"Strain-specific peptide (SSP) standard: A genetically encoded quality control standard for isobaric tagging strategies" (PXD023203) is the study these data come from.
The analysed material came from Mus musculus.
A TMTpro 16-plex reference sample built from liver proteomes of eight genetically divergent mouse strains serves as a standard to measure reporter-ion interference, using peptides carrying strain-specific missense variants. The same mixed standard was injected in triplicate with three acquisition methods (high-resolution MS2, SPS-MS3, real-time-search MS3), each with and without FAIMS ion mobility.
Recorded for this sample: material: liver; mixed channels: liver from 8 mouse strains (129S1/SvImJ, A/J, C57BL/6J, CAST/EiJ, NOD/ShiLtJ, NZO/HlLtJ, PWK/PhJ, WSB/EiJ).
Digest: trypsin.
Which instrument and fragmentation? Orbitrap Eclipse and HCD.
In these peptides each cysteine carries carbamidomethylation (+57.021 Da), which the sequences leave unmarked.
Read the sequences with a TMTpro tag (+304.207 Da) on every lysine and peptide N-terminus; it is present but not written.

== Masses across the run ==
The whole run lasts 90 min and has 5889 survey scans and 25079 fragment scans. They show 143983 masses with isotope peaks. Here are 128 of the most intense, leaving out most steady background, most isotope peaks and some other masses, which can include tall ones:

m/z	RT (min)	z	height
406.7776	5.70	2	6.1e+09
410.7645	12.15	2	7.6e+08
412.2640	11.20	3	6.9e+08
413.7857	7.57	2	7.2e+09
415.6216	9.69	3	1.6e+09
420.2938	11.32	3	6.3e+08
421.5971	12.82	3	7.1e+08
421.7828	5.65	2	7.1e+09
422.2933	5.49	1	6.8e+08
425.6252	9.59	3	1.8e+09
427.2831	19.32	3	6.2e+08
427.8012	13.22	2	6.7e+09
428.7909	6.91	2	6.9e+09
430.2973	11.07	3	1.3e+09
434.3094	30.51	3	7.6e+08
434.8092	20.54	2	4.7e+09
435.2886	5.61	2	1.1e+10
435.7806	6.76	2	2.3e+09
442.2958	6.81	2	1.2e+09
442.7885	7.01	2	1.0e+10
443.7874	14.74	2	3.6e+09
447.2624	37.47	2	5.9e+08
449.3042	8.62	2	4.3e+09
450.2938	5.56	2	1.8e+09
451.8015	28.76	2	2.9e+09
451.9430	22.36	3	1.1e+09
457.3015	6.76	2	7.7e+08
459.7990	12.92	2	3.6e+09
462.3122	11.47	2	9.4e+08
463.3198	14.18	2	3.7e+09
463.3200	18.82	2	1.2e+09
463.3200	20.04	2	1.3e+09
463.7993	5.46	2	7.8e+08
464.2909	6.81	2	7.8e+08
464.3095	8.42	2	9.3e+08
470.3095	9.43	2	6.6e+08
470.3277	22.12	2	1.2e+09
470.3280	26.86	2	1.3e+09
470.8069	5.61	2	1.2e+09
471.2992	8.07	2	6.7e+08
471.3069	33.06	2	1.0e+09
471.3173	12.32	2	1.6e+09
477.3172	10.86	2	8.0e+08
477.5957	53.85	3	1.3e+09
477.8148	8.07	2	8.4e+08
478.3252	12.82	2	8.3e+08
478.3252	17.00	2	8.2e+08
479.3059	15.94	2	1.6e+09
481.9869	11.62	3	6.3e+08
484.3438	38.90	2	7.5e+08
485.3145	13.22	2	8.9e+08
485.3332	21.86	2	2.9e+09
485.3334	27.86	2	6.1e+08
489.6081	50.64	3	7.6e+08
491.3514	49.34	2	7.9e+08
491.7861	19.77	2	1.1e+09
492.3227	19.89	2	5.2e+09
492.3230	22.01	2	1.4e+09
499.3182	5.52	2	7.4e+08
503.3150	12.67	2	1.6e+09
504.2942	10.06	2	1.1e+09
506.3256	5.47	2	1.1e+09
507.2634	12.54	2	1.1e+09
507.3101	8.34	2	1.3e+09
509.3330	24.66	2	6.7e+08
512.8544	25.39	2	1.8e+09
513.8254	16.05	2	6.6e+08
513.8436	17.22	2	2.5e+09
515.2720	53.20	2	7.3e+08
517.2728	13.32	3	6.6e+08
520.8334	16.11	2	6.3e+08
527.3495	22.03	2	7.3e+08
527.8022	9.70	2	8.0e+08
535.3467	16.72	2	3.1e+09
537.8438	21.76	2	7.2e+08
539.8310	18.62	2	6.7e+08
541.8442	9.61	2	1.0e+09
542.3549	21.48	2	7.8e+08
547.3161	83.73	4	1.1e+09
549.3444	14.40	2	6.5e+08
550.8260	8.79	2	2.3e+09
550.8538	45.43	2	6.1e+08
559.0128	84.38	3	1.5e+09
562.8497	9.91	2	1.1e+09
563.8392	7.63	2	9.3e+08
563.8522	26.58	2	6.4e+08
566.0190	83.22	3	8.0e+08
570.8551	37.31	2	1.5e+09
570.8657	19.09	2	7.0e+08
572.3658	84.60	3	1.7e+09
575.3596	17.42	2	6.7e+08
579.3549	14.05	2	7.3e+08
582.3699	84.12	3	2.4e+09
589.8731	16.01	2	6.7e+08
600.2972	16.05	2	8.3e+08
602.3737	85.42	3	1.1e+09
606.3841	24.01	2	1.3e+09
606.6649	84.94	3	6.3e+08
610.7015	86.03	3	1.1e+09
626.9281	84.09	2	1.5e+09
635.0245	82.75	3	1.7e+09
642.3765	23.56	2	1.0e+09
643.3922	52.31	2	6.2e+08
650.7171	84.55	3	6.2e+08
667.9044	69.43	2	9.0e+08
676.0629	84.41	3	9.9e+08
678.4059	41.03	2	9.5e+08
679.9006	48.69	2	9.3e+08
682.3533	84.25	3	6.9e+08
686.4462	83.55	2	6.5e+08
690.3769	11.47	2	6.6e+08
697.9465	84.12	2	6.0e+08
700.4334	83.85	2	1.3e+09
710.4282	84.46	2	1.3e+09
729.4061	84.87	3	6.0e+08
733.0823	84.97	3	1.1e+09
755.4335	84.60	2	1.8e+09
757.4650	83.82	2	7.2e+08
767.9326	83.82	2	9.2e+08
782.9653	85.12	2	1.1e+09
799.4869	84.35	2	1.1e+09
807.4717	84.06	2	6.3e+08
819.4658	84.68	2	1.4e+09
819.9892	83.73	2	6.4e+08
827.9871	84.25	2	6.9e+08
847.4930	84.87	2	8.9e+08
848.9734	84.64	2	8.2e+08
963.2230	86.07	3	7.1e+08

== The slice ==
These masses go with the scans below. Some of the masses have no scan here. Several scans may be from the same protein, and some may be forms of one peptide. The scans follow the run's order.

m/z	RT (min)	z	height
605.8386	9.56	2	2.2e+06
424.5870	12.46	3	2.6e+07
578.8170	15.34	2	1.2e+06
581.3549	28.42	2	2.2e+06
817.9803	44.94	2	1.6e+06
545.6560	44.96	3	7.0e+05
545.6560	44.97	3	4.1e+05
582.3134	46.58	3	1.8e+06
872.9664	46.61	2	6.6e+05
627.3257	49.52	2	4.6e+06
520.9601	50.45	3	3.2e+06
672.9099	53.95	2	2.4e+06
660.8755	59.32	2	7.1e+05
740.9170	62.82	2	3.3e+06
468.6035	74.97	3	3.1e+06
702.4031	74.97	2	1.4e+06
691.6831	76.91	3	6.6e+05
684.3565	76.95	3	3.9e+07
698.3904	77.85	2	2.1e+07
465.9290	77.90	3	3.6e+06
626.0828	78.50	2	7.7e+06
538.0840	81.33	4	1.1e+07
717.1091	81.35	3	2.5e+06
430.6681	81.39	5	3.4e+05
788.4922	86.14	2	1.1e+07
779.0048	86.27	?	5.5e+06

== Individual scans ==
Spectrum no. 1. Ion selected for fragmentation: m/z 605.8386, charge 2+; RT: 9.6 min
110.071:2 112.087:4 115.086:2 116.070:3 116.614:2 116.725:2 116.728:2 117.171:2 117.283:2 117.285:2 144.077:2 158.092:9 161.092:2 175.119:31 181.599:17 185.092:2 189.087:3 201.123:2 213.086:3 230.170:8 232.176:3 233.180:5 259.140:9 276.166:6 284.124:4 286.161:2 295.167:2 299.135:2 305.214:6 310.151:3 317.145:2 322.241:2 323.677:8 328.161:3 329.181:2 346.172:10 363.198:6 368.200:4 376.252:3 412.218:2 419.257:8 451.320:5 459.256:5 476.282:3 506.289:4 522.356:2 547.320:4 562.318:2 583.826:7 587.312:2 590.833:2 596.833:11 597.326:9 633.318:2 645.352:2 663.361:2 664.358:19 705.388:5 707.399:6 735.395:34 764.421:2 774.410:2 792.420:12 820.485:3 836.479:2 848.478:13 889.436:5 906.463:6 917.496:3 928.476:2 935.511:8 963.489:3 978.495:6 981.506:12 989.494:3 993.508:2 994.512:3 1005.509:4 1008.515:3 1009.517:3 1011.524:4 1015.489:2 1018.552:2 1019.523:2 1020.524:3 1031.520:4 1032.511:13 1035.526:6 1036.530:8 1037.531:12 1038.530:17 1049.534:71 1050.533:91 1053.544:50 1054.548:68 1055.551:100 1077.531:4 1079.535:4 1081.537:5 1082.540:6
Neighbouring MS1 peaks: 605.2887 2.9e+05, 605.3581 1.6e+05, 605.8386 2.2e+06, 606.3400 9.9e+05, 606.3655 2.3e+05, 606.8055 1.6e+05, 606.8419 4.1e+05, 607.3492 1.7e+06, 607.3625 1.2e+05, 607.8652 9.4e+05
Call: NSTGALSTR
Confidence in the match: confident
Ions assigned: 112.09 = imm(R-NH3); 158.09 = y1-NH3; 175.12 = y1; 259.14 = y2-NH3; 276.17 = y2; 305.21 = whole tag; 317.15 = internal STGA; 329.18 = internal GALS; 346.17 = y3-NH3; 363.20 = y3; 419.26 = b1; 459.26 = y4-NH3; 476.28 = y4; 506.29 = b2; 547.32 = y5; 587.31 = y6-NH3; 596.83 = p-H2O²⁺; 597.33 = p-NH3²⁺; 664.36 = b4; 705.39 = y7; 707.40 = a5; 735.40 = b5; 774.41 = y8-H2O; 792.42 = y8; 820.49 = a6; 848.48 = b6; 917.50 = b7-H2O; 935.51 = b7; 1018.55 = b8-H2O; 1019.52 = b8-NH3

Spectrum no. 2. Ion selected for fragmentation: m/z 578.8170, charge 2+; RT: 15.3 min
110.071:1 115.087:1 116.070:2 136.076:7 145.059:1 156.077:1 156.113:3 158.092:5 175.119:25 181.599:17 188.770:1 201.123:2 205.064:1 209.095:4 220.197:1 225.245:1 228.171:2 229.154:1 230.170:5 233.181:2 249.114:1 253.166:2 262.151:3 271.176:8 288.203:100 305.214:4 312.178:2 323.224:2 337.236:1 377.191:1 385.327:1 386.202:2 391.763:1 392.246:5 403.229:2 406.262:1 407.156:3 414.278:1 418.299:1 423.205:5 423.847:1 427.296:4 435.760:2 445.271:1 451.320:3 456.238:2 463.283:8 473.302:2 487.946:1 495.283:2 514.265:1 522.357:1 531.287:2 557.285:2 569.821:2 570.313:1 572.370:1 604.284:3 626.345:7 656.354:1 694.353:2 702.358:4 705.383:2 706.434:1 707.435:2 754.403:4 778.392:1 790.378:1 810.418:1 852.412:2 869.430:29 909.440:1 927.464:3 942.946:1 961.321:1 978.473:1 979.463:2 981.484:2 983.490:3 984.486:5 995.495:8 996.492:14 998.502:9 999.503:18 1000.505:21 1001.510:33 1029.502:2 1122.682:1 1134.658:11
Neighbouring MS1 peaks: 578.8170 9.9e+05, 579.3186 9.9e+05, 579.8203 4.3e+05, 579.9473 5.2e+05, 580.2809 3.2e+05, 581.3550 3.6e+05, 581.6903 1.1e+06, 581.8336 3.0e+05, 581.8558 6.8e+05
Call: SAYQDIR
Confidence in the match: confident
Ions assigned: 136.08 = imm(Y); 158.09 = y1-NH3; 175.12 = y1; 271.18 = y2-NH3; 288.20 = y2; 305.21 = whole tag; 386.20 = y3-NH3; 392.25 = b1; 403.23 = y3; 407.16 = internal YQD; 445.27 = b2-H2O; 463.28 = b2; 514.27 = y4-NH3; 531.29 = y4; 626.35 = b3; 694.35 = y5; 754.40 = b4; 852.41 = b5-NH3; 869.43 = b5

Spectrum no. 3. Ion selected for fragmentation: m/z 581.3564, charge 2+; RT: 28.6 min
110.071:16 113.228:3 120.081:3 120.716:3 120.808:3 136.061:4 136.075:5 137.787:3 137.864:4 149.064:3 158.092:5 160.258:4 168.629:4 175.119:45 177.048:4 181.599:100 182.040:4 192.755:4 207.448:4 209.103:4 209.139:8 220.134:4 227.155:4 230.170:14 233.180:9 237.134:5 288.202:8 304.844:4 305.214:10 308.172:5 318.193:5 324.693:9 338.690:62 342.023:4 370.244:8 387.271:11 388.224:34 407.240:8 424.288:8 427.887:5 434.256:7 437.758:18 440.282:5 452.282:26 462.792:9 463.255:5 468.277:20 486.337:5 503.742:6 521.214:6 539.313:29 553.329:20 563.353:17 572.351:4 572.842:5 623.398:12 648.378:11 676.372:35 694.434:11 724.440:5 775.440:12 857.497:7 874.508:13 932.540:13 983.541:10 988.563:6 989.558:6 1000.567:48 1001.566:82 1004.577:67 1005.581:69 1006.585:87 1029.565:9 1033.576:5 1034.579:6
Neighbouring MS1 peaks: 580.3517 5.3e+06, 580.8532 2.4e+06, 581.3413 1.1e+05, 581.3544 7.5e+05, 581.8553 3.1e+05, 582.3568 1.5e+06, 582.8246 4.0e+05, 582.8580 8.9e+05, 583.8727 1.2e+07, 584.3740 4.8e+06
Call: YAHVVLR
Confidence in the match: confident
Ions assigned: 110.07 = imm(H); 136.08 = imm(Y); 158.09 = y1-NH3; 175.12 = y1; 288.20 = y2; 305.21 = whole tag; 308.17 = internal AHV; 370.24 = y3-NH3; 387.27 = y3; 388.22 = b4²⁺; 407.24 = internal AHVV; 437.76 = b5²⁺; 440.28 = a1; 468.28 = b1; 486.34 = y4; 539.31 = b2; 572.35 = p-H2O²⁺; 572.84 = p-NH3²⁺; 623.40 = y5; 648.38 = a3; 676.37 = b3; 694.43 = y6; 775.44 = b4; 874.51 = b5

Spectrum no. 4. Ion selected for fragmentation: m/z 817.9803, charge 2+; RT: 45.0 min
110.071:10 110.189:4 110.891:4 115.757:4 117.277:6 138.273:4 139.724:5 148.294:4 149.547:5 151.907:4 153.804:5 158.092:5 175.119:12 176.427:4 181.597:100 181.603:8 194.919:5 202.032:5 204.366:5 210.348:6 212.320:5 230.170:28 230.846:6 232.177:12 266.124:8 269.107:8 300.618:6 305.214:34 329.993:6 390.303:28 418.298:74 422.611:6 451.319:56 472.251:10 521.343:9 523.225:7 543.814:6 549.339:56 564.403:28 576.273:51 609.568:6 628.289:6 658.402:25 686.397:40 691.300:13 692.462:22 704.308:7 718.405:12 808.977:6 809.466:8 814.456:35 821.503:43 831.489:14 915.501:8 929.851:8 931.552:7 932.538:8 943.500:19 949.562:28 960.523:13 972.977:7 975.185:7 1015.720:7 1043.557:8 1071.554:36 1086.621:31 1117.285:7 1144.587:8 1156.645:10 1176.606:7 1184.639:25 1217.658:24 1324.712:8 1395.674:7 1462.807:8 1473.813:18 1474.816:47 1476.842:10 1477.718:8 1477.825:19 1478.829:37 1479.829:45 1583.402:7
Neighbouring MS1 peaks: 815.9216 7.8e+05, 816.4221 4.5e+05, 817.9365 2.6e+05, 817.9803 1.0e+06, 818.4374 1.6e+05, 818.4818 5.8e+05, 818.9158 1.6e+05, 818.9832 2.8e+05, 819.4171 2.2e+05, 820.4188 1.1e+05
Call: LMHQEQLK
Confidence in the match: confident
Ions assigned: 110.07 = imm(H); 266.12 = internal HQ; 269.11 = internal MH; 305.21 = whole tag; 390.30 = a1; 418.30 = b1; 451.32 = y1; 472.25 = b5²⁺; 521.34 = a2; 523.23 = internal HQEQ; 543.81 = y6²⁺; 549.34 = b2; 564.40 = y2; 658.40 = a3; 686.40 = b3; 692.46 = y3; 808.98 = p-H2O²⁺; 809.47 = p-NH3²⁺; 814.46 = b4; 821.50 = y4; 915.50 = a5; 931.55 = y5-H2O; 932.54 = y5-NH3; 943.50 = b5; 949.56 = y5; 1043.56 = a6; 1071.55 = b6; 1086.62 = y6; 1156.65 = a7; 1184.64 = b7; 1217.66 = y7

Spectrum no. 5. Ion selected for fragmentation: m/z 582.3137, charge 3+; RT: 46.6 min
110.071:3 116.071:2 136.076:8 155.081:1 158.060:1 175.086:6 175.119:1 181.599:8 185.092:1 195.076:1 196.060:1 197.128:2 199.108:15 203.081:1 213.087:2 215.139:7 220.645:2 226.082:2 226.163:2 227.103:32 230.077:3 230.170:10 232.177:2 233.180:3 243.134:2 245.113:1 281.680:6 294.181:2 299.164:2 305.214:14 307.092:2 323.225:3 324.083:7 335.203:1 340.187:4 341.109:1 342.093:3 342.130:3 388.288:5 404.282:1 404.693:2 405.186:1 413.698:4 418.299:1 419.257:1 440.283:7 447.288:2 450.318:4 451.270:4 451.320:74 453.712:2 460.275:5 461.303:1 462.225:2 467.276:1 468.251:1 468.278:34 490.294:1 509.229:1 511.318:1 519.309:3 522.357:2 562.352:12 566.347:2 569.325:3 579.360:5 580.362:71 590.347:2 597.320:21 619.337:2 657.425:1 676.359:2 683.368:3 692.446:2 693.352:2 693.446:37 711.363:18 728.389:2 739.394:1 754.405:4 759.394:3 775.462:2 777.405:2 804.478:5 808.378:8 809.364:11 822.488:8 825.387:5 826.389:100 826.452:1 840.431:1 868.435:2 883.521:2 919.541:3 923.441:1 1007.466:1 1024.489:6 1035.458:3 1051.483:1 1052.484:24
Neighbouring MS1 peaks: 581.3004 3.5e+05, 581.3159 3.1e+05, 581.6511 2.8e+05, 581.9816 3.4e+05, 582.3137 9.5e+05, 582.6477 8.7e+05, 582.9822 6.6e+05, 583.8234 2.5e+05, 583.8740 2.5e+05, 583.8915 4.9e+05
Call: YENDPELEK
Confidence in the match: confident
Ions assigned: 136.08 = imm(Y); 185.09 = internal DP-CO; 199.11 = internal PE-CO; 213.09 = internal DP; 215.14 = internal EL-CO; 226.16 = y1²⁺; 227.10 = internal PE; 230.08 = internal ND; 243.13 = internal EL; 281.68 = y2-H2O²⁺; 305.21 = whole tag; 340.19 = internal PEL; 342.13 = internal DPE; 440.28 = a1; 451.27 = y5-H2O²⁺; 451.32 = y1; 460.28 = y5²⁺; 468.28 = b1; 562.35 = y2-H2O; 569.33 = a2; 580.36 = y2; 597.32 = b2; 683.37 = a3; 693.35 = b3-H2O; 693.45 = y3; 711.36 = b3; 804.48 = y4-H2O; 808.38 = b4-H2O; 809.36 = b4-NH3; 822.49 = y4; 826.39 = b4; 919.54 = y5; 923.44 = b5; 1024.49 = a6; 1035.46 = b6-NH3; 1052.48 = b6

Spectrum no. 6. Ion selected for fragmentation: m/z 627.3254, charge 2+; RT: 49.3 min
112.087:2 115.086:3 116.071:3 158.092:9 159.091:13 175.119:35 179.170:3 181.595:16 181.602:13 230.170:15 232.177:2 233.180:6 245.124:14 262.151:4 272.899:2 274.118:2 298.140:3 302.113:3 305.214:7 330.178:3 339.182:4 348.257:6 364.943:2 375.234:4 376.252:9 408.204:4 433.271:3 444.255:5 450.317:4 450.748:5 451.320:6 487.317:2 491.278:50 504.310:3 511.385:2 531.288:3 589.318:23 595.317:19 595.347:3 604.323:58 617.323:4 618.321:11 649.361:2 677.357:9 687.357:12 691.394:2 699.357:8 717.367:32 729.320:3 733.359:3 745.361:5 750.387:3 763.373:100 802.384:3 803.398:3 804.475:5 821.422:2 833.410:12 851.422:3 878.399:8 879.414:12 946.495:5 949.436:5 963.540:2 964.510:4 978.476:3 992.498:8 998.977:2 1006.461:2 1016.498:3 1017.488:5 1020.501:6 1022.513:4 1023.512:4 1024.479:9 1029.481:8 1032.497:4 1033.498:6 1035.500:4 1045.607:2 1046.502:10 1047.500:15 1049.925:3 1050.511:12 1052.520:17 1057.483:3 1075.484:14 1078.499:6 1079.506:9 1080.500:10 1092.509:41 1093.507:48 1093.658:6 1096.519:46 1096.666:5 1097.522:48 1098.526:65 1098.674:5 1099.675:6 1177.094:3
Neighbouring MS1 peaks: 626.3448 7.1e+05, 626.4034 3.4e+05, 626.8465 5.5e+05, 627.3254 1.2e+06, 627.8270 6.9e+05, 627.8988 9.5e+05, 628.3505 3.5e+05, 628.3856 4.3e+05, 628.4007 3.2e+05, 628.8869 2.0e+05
Call: ADWS[Formyl]SLSR
Confidence in the match: tentative
Other candidates: ADWSS[Formyl]LSR, doubtful
The doubt is over which residue is modified.
Ions assigned (top candidate): 112.09 = imm(R-NH3); 158.09 = y1-NH3; 159.09 = imm(W); 175.12 = y1; 245.12 = y2-NH3; 262.15 = y2; 305.21 = whole tag; 348.26 = a1; 375.23 = y3; 376.25 = b1; 444.26 = y4-H2O; 491.28 = b2; 618.32 = p-H2O²⁺; 649.36 = a3; 677.36 = b3; 745.36 = y6-H2O; 763.37 = y6; 851.42 = a5; 878.40 = y7; 879.41 = b5; 964.51 = a6; 992.50 = b6

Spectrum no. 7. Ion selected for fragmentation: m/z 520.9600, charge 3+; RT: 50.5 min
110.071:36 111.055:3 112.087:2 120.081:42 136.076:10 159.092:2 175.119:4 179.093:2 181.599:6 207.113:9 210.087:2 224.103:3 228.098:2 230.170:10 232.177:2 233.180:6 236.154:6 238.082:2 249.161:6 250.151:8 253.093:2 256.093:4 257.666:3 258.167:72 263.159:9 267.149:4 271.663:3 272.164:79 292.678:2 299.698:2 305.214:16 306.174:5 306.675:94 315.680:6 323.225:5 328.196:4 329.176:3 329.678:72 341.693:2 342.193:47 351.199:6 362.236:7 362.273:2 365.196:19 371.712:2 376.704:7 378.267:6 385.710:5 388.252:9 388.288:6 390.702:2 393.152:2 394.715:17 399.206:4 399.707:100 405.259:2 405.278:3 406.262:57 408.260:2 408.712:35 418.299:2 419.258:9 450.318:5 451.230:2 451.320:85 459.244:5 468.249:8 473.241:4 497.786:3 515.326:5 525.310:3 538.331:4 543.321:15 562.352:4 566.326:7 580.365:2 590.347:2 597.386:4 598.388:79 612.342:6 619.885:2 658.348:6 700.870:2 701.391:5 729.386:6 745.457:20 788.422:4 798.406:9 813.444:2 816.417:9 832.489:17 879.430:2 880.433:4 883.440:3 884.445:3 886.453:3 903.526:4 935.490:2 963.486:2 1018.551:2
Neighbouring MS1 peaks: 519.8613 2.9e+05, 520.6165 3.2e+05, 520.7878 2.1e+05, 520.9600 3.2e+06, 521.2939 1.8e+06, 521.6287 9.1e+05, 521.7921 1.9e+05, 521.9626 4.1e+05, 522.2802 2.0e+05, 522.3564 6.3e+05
Call: THS[Formyl]ASFFK
Confidence in the match: fairly confident
Ions assigned: 110.07 = imm(H); 120.08 = imm(F); 253.09 = internal HS[Formyl]; 263.16 = b2-H2O²⁺; 272.16 = b2²⁺; 299.70 = y2²⁺; 305.21 = whole tag; 329.68 = b3²⁺; 365.20 = b4²⁺; 378.27 = a1; 399.71 = b5-H2O²⁺; 406.26 = b1; 408.71 = b5²⁺; 451.32 = y1; 473.24 = b6-H2O²⁺; 515.33 = a2; 525.31 = b2-H2O; 543.32 = b2; 598.39 = y2; 658.35 = b3; 701.39 = a4; 729.39 = b4; 745.46 = y3; 788.42 = a5; 798.41 = b5-H2O; 816.42 = b5; 832.49 = y4; 903.53 = y5; 935.49 = a6; 963.49 = b6; 1018.55 = y6

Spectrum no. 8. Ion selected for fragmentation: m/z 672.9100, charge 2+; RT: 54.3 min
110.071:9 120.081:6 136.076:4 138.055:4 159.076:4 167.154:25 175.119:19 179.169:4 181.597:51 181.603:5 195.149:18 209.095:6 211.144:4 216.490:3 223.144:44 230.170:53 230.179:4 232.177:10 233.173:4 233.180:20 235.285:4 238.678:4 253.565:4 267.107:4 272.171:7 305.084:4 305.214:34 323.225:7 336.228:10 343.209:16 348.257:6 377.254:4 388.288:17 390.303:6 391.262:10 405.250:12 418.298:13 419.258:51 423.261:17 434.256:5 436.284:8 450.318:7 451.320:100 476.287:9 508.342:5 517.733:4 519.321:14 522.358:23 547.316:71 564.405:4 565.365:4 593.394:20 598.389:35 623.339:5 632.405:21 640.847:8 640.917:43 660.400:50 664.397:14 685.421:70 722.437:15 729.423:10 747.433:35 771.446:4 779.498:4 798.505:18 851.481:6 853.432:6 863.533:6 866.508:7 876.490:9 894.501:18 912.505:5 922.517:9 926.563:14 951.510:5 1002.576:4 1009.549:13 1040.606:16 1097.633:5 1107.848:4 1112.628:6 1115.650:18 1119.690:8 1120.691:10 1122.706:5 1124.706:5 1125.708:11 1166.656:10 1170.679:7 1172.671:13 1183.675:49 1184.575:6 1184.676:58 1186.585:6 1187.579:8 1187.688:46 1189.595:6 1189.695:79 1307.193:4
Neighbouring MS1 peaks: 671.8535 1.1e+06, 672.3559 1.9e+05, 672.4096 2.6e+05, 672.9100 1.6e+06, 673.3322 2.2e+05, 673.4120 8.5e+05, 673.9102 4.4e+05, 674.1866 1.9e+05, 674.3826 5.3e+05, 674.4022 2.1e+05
Call: GGQLSFK
Confidence in the match: confident
Ions assigned: 120.08 = imm(F); 305.21 = whole tag; 391.26 = a2; 419.26 = b2; 451.32 = y1; 519.32 = a3; 547.32 = b3; 598.39 = y2; 632.41 = a4; 660.40 = b4; 664.40 = p-NH3²⁺; 685.42 = y3; 729.42 = b5-H2O; 747.43 = b5; 798.51 = y4; 866.51 = a6; 876.49 = b6-H2O; 894.50 = b6; 926.56 = y5

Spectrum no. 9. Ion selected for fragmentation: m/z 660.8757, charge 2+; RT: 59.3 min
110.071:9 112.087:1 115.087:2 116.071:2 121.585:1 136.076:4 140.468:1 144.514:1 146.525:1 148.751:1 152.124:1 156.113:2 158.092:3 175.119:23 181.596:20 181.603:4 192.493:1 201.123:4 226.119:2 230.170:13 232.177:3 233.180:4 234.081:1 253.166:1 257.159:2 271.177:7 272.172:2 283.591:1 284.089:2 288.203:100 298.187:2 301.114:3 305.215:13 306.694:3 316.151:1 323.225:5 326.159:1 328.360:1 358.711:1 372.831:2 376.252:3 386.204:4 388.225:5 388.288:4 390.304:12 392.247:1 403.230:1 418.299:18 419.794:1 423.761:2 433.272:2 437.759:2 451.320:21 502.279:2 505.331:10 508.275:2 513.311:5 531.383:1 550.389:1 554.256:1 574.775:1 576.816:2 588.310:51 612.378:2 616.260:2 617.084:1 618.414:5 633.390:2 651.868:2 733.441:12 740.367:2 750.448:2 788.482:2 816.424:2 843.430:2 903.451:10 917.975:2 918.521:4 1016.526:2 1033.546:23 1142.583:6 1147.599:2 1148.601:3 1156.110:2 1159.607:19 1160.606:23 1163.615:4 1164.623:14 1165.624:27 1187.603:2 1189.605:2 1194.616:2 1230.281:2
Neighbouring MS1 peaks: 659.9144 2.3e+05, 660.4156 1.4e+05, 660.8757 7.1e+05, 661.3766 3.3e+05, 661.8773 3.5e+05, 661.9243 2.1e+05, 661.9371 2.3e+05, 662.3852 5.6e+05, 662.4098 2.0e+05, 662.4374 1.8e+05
Call: ISIDGQDIR
Confidence in the match: confident
Ions assigned: 112.09 = imm(R-NH3); 158.09 = y1-NH3; 175.12 = y1; 201.12 = internal SI; 271.18 = y2-NH3; 288.20 = y2; 301.11 = internal DGQ; 305.22 = whole tag; 316.15 = internal SID; 386.20 = y3-NH3; 390.30 = a1; 403.23 = y3; 418.30 = b1; 505.33 = b2; 588.31 = y5; 618.41 = b3; 651.87 = p-H2O²⁺; 733.44 = b4; 816.42 = y7; 903.45 = y8; 918.52 = b6; 1016.53 = b7-NH3; 1033.55 = b7

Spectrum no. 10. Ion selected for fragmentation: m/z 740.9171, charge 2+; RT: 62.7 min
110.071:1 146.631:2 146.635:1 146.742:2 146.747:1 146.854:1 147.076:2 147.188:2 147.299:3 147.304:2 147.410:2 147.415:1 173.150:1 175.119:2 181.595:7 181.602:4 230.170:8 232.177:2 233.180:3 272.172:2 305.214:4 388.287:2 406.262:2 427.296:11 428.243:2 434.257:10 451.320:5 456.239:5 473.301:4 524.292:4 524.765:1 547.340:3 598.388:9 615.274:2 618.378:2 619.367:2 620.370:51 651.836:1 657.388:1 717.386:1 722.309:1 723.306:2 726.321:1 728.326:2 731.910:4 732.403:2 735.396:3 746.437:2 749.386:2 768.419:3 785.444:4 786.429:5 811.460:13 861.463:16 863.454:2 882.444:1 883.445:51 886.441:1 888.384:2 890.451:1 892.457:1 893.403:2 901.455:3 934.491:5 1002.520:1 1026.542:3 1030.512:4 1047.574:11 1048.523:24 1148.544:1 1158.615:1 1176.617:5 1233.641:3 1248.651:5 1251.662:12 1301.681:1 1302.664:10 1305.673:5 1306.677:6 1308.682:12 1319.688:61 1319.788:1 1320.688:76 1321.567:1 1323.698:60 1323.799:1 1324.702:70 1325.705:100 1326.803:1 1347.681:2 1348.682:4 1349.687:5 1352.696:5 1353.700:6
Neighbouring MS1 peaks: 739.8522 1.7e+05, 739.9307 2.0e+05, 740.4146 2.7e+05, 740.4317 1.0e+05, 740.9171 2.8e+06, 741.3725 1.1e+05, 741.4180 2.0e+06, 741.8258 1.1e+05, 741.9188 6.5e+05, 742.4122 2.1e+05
Call: EIAQDFK with a sodium ion in place of a proton (+21.982 Da) (unlocalised)
Confidence in the match: tentative
Ions assigned: 305.21 = whole tag; 406.26 = a1; 434.26 = b1; 451.32 = y1; 524.29 = y6²⁺; 547.34 = b2; 598.39 = y2; 618.38 = b3; 717.39 = y3-H2O; 731.91 = p-H2O²⁺; 732.40 = p-NH3²⁺; 735.40 = y3; 746.44 = b4; 863.45 = y4; 883.45 = b5; 934.49 = y5; 1002.52 = a6; 1030.51 = b6; 1047.57 = y6

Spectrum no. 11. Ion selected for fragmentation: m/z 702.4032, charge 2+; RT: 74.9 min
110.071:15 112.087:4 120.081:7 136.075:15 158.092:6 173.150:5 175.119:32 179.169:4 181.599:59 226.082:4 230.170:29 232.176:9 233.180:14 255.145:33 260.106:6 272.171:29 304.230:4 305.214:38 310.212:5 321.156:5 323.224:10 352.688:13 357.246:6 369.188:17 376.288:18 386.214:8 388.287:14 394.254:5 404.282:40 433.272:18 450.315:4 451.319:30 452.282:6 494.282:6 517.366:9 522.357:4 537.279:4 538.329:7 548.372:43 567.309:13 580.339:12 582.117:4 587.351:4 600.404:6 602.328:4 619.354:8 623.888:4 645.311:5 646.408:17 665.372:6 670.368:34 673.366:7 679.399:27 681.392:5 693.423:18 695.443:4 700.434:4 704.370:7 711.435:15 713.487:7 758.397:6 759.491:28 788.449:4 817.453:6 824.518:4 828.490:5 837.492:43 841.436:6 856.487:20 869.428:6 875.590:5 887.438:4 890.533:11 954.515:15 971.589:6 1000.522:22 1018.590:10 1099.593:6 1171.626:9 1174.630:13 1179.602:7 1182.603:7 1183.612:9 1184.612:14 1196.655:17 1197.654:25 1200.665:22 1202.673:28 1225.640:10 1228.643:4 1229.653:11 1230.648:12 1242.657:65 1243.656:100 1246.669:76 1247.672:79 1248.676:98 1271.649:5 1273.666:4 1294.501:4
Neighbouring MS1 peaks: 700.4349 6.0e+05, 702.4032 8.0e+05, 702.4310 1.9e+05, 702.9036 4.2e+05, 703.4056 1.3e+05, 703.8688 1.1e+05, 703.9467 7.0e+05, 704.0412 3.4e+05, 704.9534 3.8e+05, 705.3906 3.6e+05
Call: VIT[Formyl]IMQNPR
Confidence in the match: fairly confident
Ions assigned: 112.09 = imm(R-NH3); 158.09 = y1-NH3; 175.12 = y1; 255.15 = y2-NH3; 272.17 = y2; 305.21 = whole tag; 369.19 = y3-NH3; 376.29 = a1; 386.21 = y3; 404.28 = b1; 517.37 = b2; 645.31 = y5; 646.41 = b3; 758.40 = y6; 759.49 = b4; 869.43 = y7-H2O; 887.44 = y7; 890.53 = b5; 1000.52 = y8; 1018.59 = b6

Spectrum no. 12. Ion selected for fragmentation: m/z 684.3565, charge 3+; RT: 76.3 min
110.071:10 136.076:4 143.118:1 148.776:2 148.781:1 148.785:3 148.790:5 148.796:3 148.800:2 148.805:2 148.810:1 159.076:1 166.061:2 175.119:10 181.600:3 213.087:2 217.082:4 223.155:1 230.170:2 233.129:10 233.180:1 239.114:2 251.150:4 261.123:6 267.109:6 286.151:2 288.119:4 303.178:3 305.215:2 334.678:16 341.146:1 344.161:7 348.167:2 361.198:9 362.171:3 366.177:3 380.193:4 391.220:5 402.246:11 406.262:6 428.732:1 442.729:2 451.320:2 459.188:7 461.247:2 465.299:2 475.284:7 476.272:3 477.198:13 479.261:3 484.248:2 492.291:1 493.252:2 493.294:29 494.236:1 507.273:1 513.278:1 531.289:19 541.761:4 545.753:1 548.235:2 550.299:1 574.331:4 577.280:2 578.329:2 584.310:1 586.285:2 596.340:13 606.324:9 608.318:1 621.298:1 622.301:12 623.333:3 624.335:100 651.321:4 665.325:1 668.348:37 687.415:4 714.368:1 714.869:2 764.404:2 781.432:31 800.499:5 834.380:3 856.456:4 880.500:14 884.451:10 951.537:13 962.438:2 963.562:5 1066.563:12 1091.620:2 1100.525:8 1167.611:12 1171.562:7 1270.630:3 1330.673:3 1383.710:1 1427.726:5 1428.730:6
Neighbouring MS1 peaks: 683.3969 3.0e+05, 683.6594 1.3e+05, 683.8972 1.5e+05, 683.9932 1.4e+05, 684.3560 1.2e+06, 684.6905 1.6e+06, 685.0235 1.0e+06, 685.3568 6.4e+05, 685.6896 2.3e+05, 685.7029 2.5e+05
Call: TSMPYTDAVIHEVQR
Confidence in the match: confident
Ions assigned: 110.07 = imm(H); 136.08 = imm(Y); 175.12 = y1; 217.08 = internal TD; 223.16 = internal IH-CO; 233.13 = internal PY-CO; 239.11 = internal HE-CO; 251.15 = internal IH; 261.12 = internal PY; 267.11 = internal HE; 286.15 = y2-NH3; 288.12 = internal TDA; 303.18 = y2; 305.22 = whole tag; 334.68 = y5²⁺; 344.16 = internal PYT-H2O; 348.17 = internal HEV-H2O; 362.17 = internal PYT; 366.18 = internal HEV; 380.19 = internal IHE; 391.22 = y6²⁺; 402.25 = y3; 406.26 = b1; 465.30 = a2; 475.28 = b2-H2O; 476.27 = y8²⁺; 477.20 = internal PYTD; 479.26 = internal VIHE; 493.29 = b2; 494.24 = internal HEVQ; 513.28 = y4-H2O; 531.29 = y4; 548.24 = internal PYTDA; 584.31 = y10²⁺; 596.34 = a3; 606.32 = b3-H2O; 624.34 = b3; 651.32 = y5-NH3; 668.35 = y5; 714.37 = y12²⁺; 714.87 = y12²⁺+i; 764.40 = y6-NH3; 781.43 = y6; 856.46 = a5; 880.50 = y7; 884.45 = b5; 951.54 = y8; 1066.56 = y9; 1100.53 = b7; 1167.61 = y10; 1171.56 = b8; 1270.63 = b9; 1330.67 = y11; 1383.71 = b10; 1427.73 = y12; 1428.73 = y12+i

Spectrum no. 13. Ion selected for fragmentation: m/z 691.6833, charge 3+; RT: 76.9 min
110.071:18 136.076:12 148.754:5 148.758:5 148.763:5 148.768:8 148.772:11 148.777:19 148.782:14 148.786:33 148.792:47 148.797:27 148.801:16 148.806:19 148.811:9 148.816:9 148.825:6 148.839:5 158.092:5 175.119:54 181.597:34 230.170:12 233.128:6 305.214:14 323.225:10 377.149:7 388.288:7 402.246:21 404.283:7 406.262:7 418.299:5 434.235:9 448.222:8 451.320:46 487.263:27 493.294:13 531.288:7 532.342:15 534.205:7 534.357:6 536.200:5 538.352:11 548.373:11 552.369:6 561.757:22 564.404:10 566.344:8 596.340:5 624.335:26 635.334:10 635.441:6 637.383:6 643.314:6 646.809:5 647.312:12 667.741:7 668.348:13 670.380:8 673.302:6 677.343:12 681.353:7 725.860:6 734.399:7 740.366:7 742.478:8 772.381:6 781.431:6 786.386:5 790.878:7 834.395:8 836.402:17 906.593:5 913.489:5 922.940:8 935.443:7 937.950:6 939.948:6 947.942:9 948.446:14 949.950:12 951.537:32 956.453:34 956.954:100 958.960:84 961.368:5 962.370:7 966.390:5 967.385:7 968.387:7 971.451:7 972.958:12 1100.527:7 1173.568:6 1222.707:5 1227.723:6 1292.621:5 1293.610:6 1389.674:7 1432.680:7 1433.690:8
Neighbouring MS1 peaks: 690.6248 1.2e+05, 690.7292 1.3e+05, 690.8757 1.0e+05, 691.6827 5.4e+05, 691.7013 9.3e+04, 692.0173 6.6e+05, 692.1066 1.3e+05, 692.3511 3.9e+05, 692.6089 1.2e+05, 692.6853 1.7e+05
Compared with scan 12, the neutral mass is about 21.98 Da heavier. Shared peaks include scan 12's b2, b3, y1, y3, y4, y5, y6 and y8. Shifted by that mass: scan 12's b9 to 1292.62.
Call: TSMPYTDAVIHEVQR + a sodium ion in place of a proton (+21.982 Da) (site open)
Confidence in the match: fairly confident
Ions assigned: 110.07 = imm(H); 136.08 = imm(Y); 158.09 = y1-NH3; 175.12 = y1; 305.21 = whole tag; 402.25 = y3; 406.26 = b1; 493.29 = b2; 531.29 = y4; 596.34 = a3; 624.34 = b3; 668.35 = y5; 781.43 = y6; 790.88 = y13²⁺; 834.40 = y14²⁺; 836.40 = b12²⁺; 951.54 = y8; 1292.62 = b9; 1293.61 = b9+i; 1432.68 = y12-NH3; 1433.69 = y12-NH3+i

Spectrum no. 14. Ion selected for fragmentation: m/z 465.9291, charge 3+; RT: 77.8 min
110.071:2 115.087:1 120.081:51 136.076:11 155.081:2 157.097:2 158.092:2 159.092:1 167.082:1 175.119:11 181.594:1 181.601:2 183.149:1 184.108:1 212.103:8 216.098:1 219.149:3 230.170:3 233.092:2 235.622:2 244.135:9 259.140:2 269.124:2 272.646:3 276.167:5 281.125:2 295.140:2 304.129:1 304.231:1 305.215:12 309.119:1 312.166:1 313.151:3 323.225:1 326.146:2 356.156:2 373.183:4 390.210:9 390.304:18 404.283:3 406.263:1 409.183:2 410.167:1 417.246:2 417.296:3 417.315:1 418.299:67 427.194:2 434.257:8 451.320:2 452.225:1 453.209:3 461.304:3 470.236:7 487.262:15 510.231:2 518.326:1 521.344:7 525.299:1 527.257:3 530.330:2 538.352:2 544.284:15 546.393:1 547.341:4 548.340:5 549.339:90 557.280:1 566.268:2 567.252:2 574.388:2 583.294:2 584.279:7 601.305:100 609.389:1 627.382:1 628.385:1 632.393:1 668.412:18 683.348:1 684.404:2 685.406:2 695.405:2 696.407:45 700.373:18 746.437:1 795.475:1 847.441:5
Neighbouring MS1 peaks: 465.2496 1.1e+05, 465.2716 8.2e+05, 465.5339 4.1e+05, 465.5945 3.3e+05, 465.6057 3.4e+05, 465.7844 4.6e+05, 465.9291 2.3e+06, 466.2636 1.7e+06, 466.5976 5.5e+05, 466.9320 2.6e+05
Call: IMFVGGPNTR
Confidence in the match: confident
Ions assigned: 120.08 = imm(F); 155.08 = internal GP; 157.10 = internal VG; 158.09 = y1-NH3; 175.12 = y1; 184.11 = internal PN-CO; 212.10 = internal PN; 216.10 = internal NT; 235.62 = y4-NH3²⁺; 244.14 = y4²⁺; 259.14 = y2-NH3; 269.12 = internal GPN; 272.65 = y5²⁺; 276.17 = y2; 295.14 = internal PNT-H2O; 305.22 = whole tag; 313.15 = internal PNT; 326.15 = internal GGPN; 373.18 = y3-NH3; 390.21 = y3; 390.30 = a1; 418.30 = b1; 470.24 = y4-NH3; 487.26 = y4; 521.34 = a2; 527.26 = y5-NH3; 544.28 = y5; 549.34 = b2; 583.29 = y6-H2O; 584.28 = y6-NH3; 601.31 = y6; 668.41 = a3; 683.35 = y7-NH3; 696.41 = b3; 700.37 = y7; 795.48 = b4; 847.44 = y8

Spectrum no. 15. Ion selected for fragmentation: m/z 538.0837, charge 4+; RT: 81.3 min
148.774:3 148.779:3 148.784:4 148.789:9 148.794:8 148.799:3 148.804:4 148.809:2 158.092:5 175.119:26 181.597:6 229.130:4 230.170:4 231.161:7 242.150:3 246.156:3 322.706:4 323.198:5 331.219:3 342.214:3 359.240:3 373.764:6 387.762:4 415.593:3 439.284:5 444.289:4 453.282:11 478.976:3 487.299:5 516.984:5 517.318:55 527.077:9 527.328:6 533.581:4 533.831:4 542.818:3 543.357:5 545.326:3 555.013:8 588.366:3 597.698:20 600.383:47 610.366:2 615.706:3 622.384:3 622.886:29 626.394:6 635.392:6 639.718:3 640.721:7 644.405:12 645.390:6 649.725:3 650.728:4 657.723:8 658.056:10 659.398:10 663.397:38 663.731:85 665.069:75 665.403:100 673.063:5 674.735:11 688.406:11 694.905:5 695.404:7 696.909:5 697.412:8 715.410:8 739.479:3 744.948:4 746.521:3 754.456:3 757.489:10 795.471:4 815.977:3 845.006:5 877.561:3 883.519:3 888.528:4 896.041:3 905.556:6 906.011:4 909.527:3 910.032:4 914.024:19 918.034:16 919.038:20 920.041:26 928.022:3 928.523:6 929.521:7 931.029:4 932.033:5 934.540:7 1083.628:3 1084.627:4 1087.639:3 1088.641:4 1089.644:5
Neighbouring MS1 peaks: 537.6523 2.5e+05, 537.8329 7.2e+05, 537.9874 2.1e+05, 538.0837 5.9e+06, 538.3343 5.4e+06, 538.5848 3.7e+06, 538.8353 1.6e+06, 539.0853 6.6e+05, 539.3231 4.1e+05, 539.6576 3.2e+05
Call: RVTIMPKDIQLAR
Confidence in the match: confident
Ions assigned: 158.09 = y1-NH3; 175.12 = y1; 229.13 = y2-NH3; 231.16 = b1²⁺; 246.16 = y2; 322.71 = b3-NH3²⁺; 331.22 = b3²⁺; 342.21 = y3-NH3; 359.24 = y3; 387.76 = b4²⁺; 415.59 = y8³⁺; 453.28 = b5²⁺; 478.98 = b7³⁺; 487.30 = y4; 517.32 = b8³⁺; 533.58 = p-H2O⁴⁺; 533.83 = p-NH3⁴⁺; 543.36 = b2-NH3; 555.01 = b9³⁺; 597.70 = b10³⁺; 600.38 = y5; 622.89 = y8²⁺; 635.39 = b11³⁺; 644.41 = b3-NH3; 645.39 = internal PKD; 688.41 = y9²⁺; 715.41 = y6; 744.95 = y10²⁺; 757.49 = b4-NH3; 795.47 = y11²⁺; 845.01 = y12²⁺; 877.56 = a5; 888.53 = b5-NH3; 896.04 = b10²⁺; 905.56 = b5

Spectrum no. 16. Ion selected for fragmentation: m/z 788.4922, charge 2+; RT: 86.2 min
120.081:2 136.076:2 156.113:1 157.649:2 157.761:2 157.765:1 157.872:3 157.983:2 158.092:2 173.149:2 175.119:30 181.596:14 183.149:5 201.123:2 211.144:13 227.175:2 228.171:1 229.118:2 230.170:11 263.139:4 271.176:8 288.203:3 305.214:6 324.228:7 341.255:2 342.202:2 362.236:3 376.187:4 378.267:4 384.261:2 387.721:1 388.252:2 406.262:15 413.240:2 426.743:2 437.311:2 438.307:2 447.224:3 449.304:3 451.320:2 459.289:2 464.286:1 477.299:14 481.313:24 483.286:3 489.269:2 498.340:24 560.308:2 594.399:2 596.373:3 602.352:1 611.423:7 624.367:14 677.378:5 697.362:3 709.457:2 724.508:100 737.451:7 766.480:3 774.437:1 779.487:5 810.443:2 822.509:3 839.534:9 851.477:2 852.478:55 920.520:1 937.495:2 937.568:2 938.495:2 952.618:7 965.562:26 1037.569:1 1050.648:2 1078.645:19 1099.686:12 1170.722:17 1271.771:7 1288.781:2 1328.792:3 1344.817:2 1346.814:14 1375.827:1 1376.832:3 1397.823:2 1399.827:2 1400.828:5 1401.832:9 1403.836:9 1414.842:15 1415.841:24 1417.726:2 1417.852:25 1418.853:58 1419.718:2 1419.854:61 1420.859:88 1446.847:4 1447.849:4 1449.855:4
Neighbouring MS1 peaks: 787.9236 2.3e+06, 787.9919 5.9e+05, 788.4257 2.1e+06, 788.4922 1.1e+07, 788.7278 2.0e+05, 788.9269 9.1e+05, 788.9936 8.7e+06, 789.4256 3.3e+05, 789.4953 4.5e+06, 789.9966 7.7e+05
Call: TAFLDLLPLIR
Confidence in the match: confident
Ions assigned: 120.08 = imm(F); 158.09 = y1-NH3; 175.12 = y1; 183.15 = internal LP-CO; 201.12 = internal LD-CO; 211.14 = internal LP; 227.18 = internal LL; 229.12 = internal LD; 271.18 = y2-NH3; 288.20 = y2; 305.21 = whole tag; 324.23 = internal LLP; 342.20 = internal LDL; 376.19 = internal FLD; 378.27 = a1; 384.26 = y3-NH3; 406.26 = b1; 437.31 = internal LLPL; 447.22 = internal AFLD; 449.30 = a2; 459.29 = b2-H2O; 477.30 = b2; 481.31 = y4-NH3; 489.27 = internal FLDL; 498.34 = y4; 594.40 = y5-NH3; 596.37 = a3; 611.42 = y5; 624.37 = b3; 709.46 = a4; 724.51 = y6; 737.45 = b4; 779.49 = p-H2O²⁺; 822.51 = y7-NH3; 839.53 = y7; 852.48 = b5; 937.57 = a6; 952.62 = y8; 965.56 = b6; 1050.65 = a7; 1078.65 = b7; 1099.69 = y9; 1170.72 = y10; 1288.78 = b9

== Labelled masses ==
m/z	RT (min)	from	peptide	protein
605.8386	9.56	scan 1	NSTGALSTR	Abcb4
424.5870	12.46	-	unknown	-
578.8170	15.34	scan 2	SAYQDIR	Cd1d1 (or a close relative)
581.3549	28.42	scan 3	YAHVVLR	Rps18
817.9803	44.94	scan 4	LMHQEQLK	Haao
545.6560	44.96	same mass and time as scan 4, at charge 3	LMHQEQLK	Haao
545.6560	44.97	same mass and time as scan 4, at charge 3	LMHQEQLK	Haao
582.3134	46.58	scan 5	YENDPELEK	Adi1
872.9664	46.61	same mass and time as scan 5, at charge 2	YENDPELEK	Adi1
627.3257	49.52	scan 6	ADWS[Formyl]SLSR (site uncertain)	Cox4i1
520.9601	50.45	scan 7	THS[Formyl]ASFFK	Ddt
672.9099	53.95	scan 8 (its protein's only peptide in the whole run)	GGQLSFK	Rangap1 (rests on one peptide)
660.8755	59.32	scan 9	ISIDGQDIR	Abcb4
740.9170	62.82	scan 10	EIAQDFK with a sodium ion in place of a proton (+21.982 Da) (unlocalised) (only a guess)	H3-3a (or a close relative), if the peptide is right
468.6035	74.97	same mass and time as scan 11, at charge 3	VIT[Formyl]IMQNPR	Rps18
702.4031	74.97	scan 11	VIT[Formyl]IMQNPR	Rps18
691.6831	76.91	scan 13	TSMPYTDAVIHEVQR and a sodium ion in place of a proton (+21.982 Da), position not fixed by the fragments	Cyp2f2
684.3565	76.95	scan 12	TSMPYTDAVIHEVQR	Cyp2f2
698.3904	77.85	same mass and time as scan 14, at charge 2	IMFVGGPNTR	Haao
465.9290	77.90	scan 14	IMFVGGPNTR	Haao
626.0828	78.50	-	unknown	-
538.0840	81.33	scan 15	RVTIMPKDIQLAR	H3-3a (or a close relative)
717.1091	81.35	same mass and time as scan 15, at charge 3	RVTIMPKDIQLAR	H3-3a (or a close relative)
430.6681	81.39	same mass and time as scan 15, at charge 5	RVTIMPKDIQLAR	H3-3a (or a close relative)
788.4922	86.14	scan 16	TAFLDLLPLIR	Acox2
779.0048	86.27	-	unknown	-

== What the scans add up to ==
- Scans 1 and 9: 2 peptides of Phosphatidylcholine translocator ABCB4 (Abcb4, P21440). These scans cover residues 450-458 and 805-813 of its 1276 residues.
- Scans 3 and 11: 2 peptides of Small ribosomal subunit protein uS13 (Rps18, P62270). These scans cover residues 40-46 and 67-75 of its 152 residues.
- Scans 4 and 14: 2 peptides of 3-hydroxyanthranilate 3,4-dioxygenase (Haao, Q78JT3). These scans cover residues 26-43 of its 286 residues.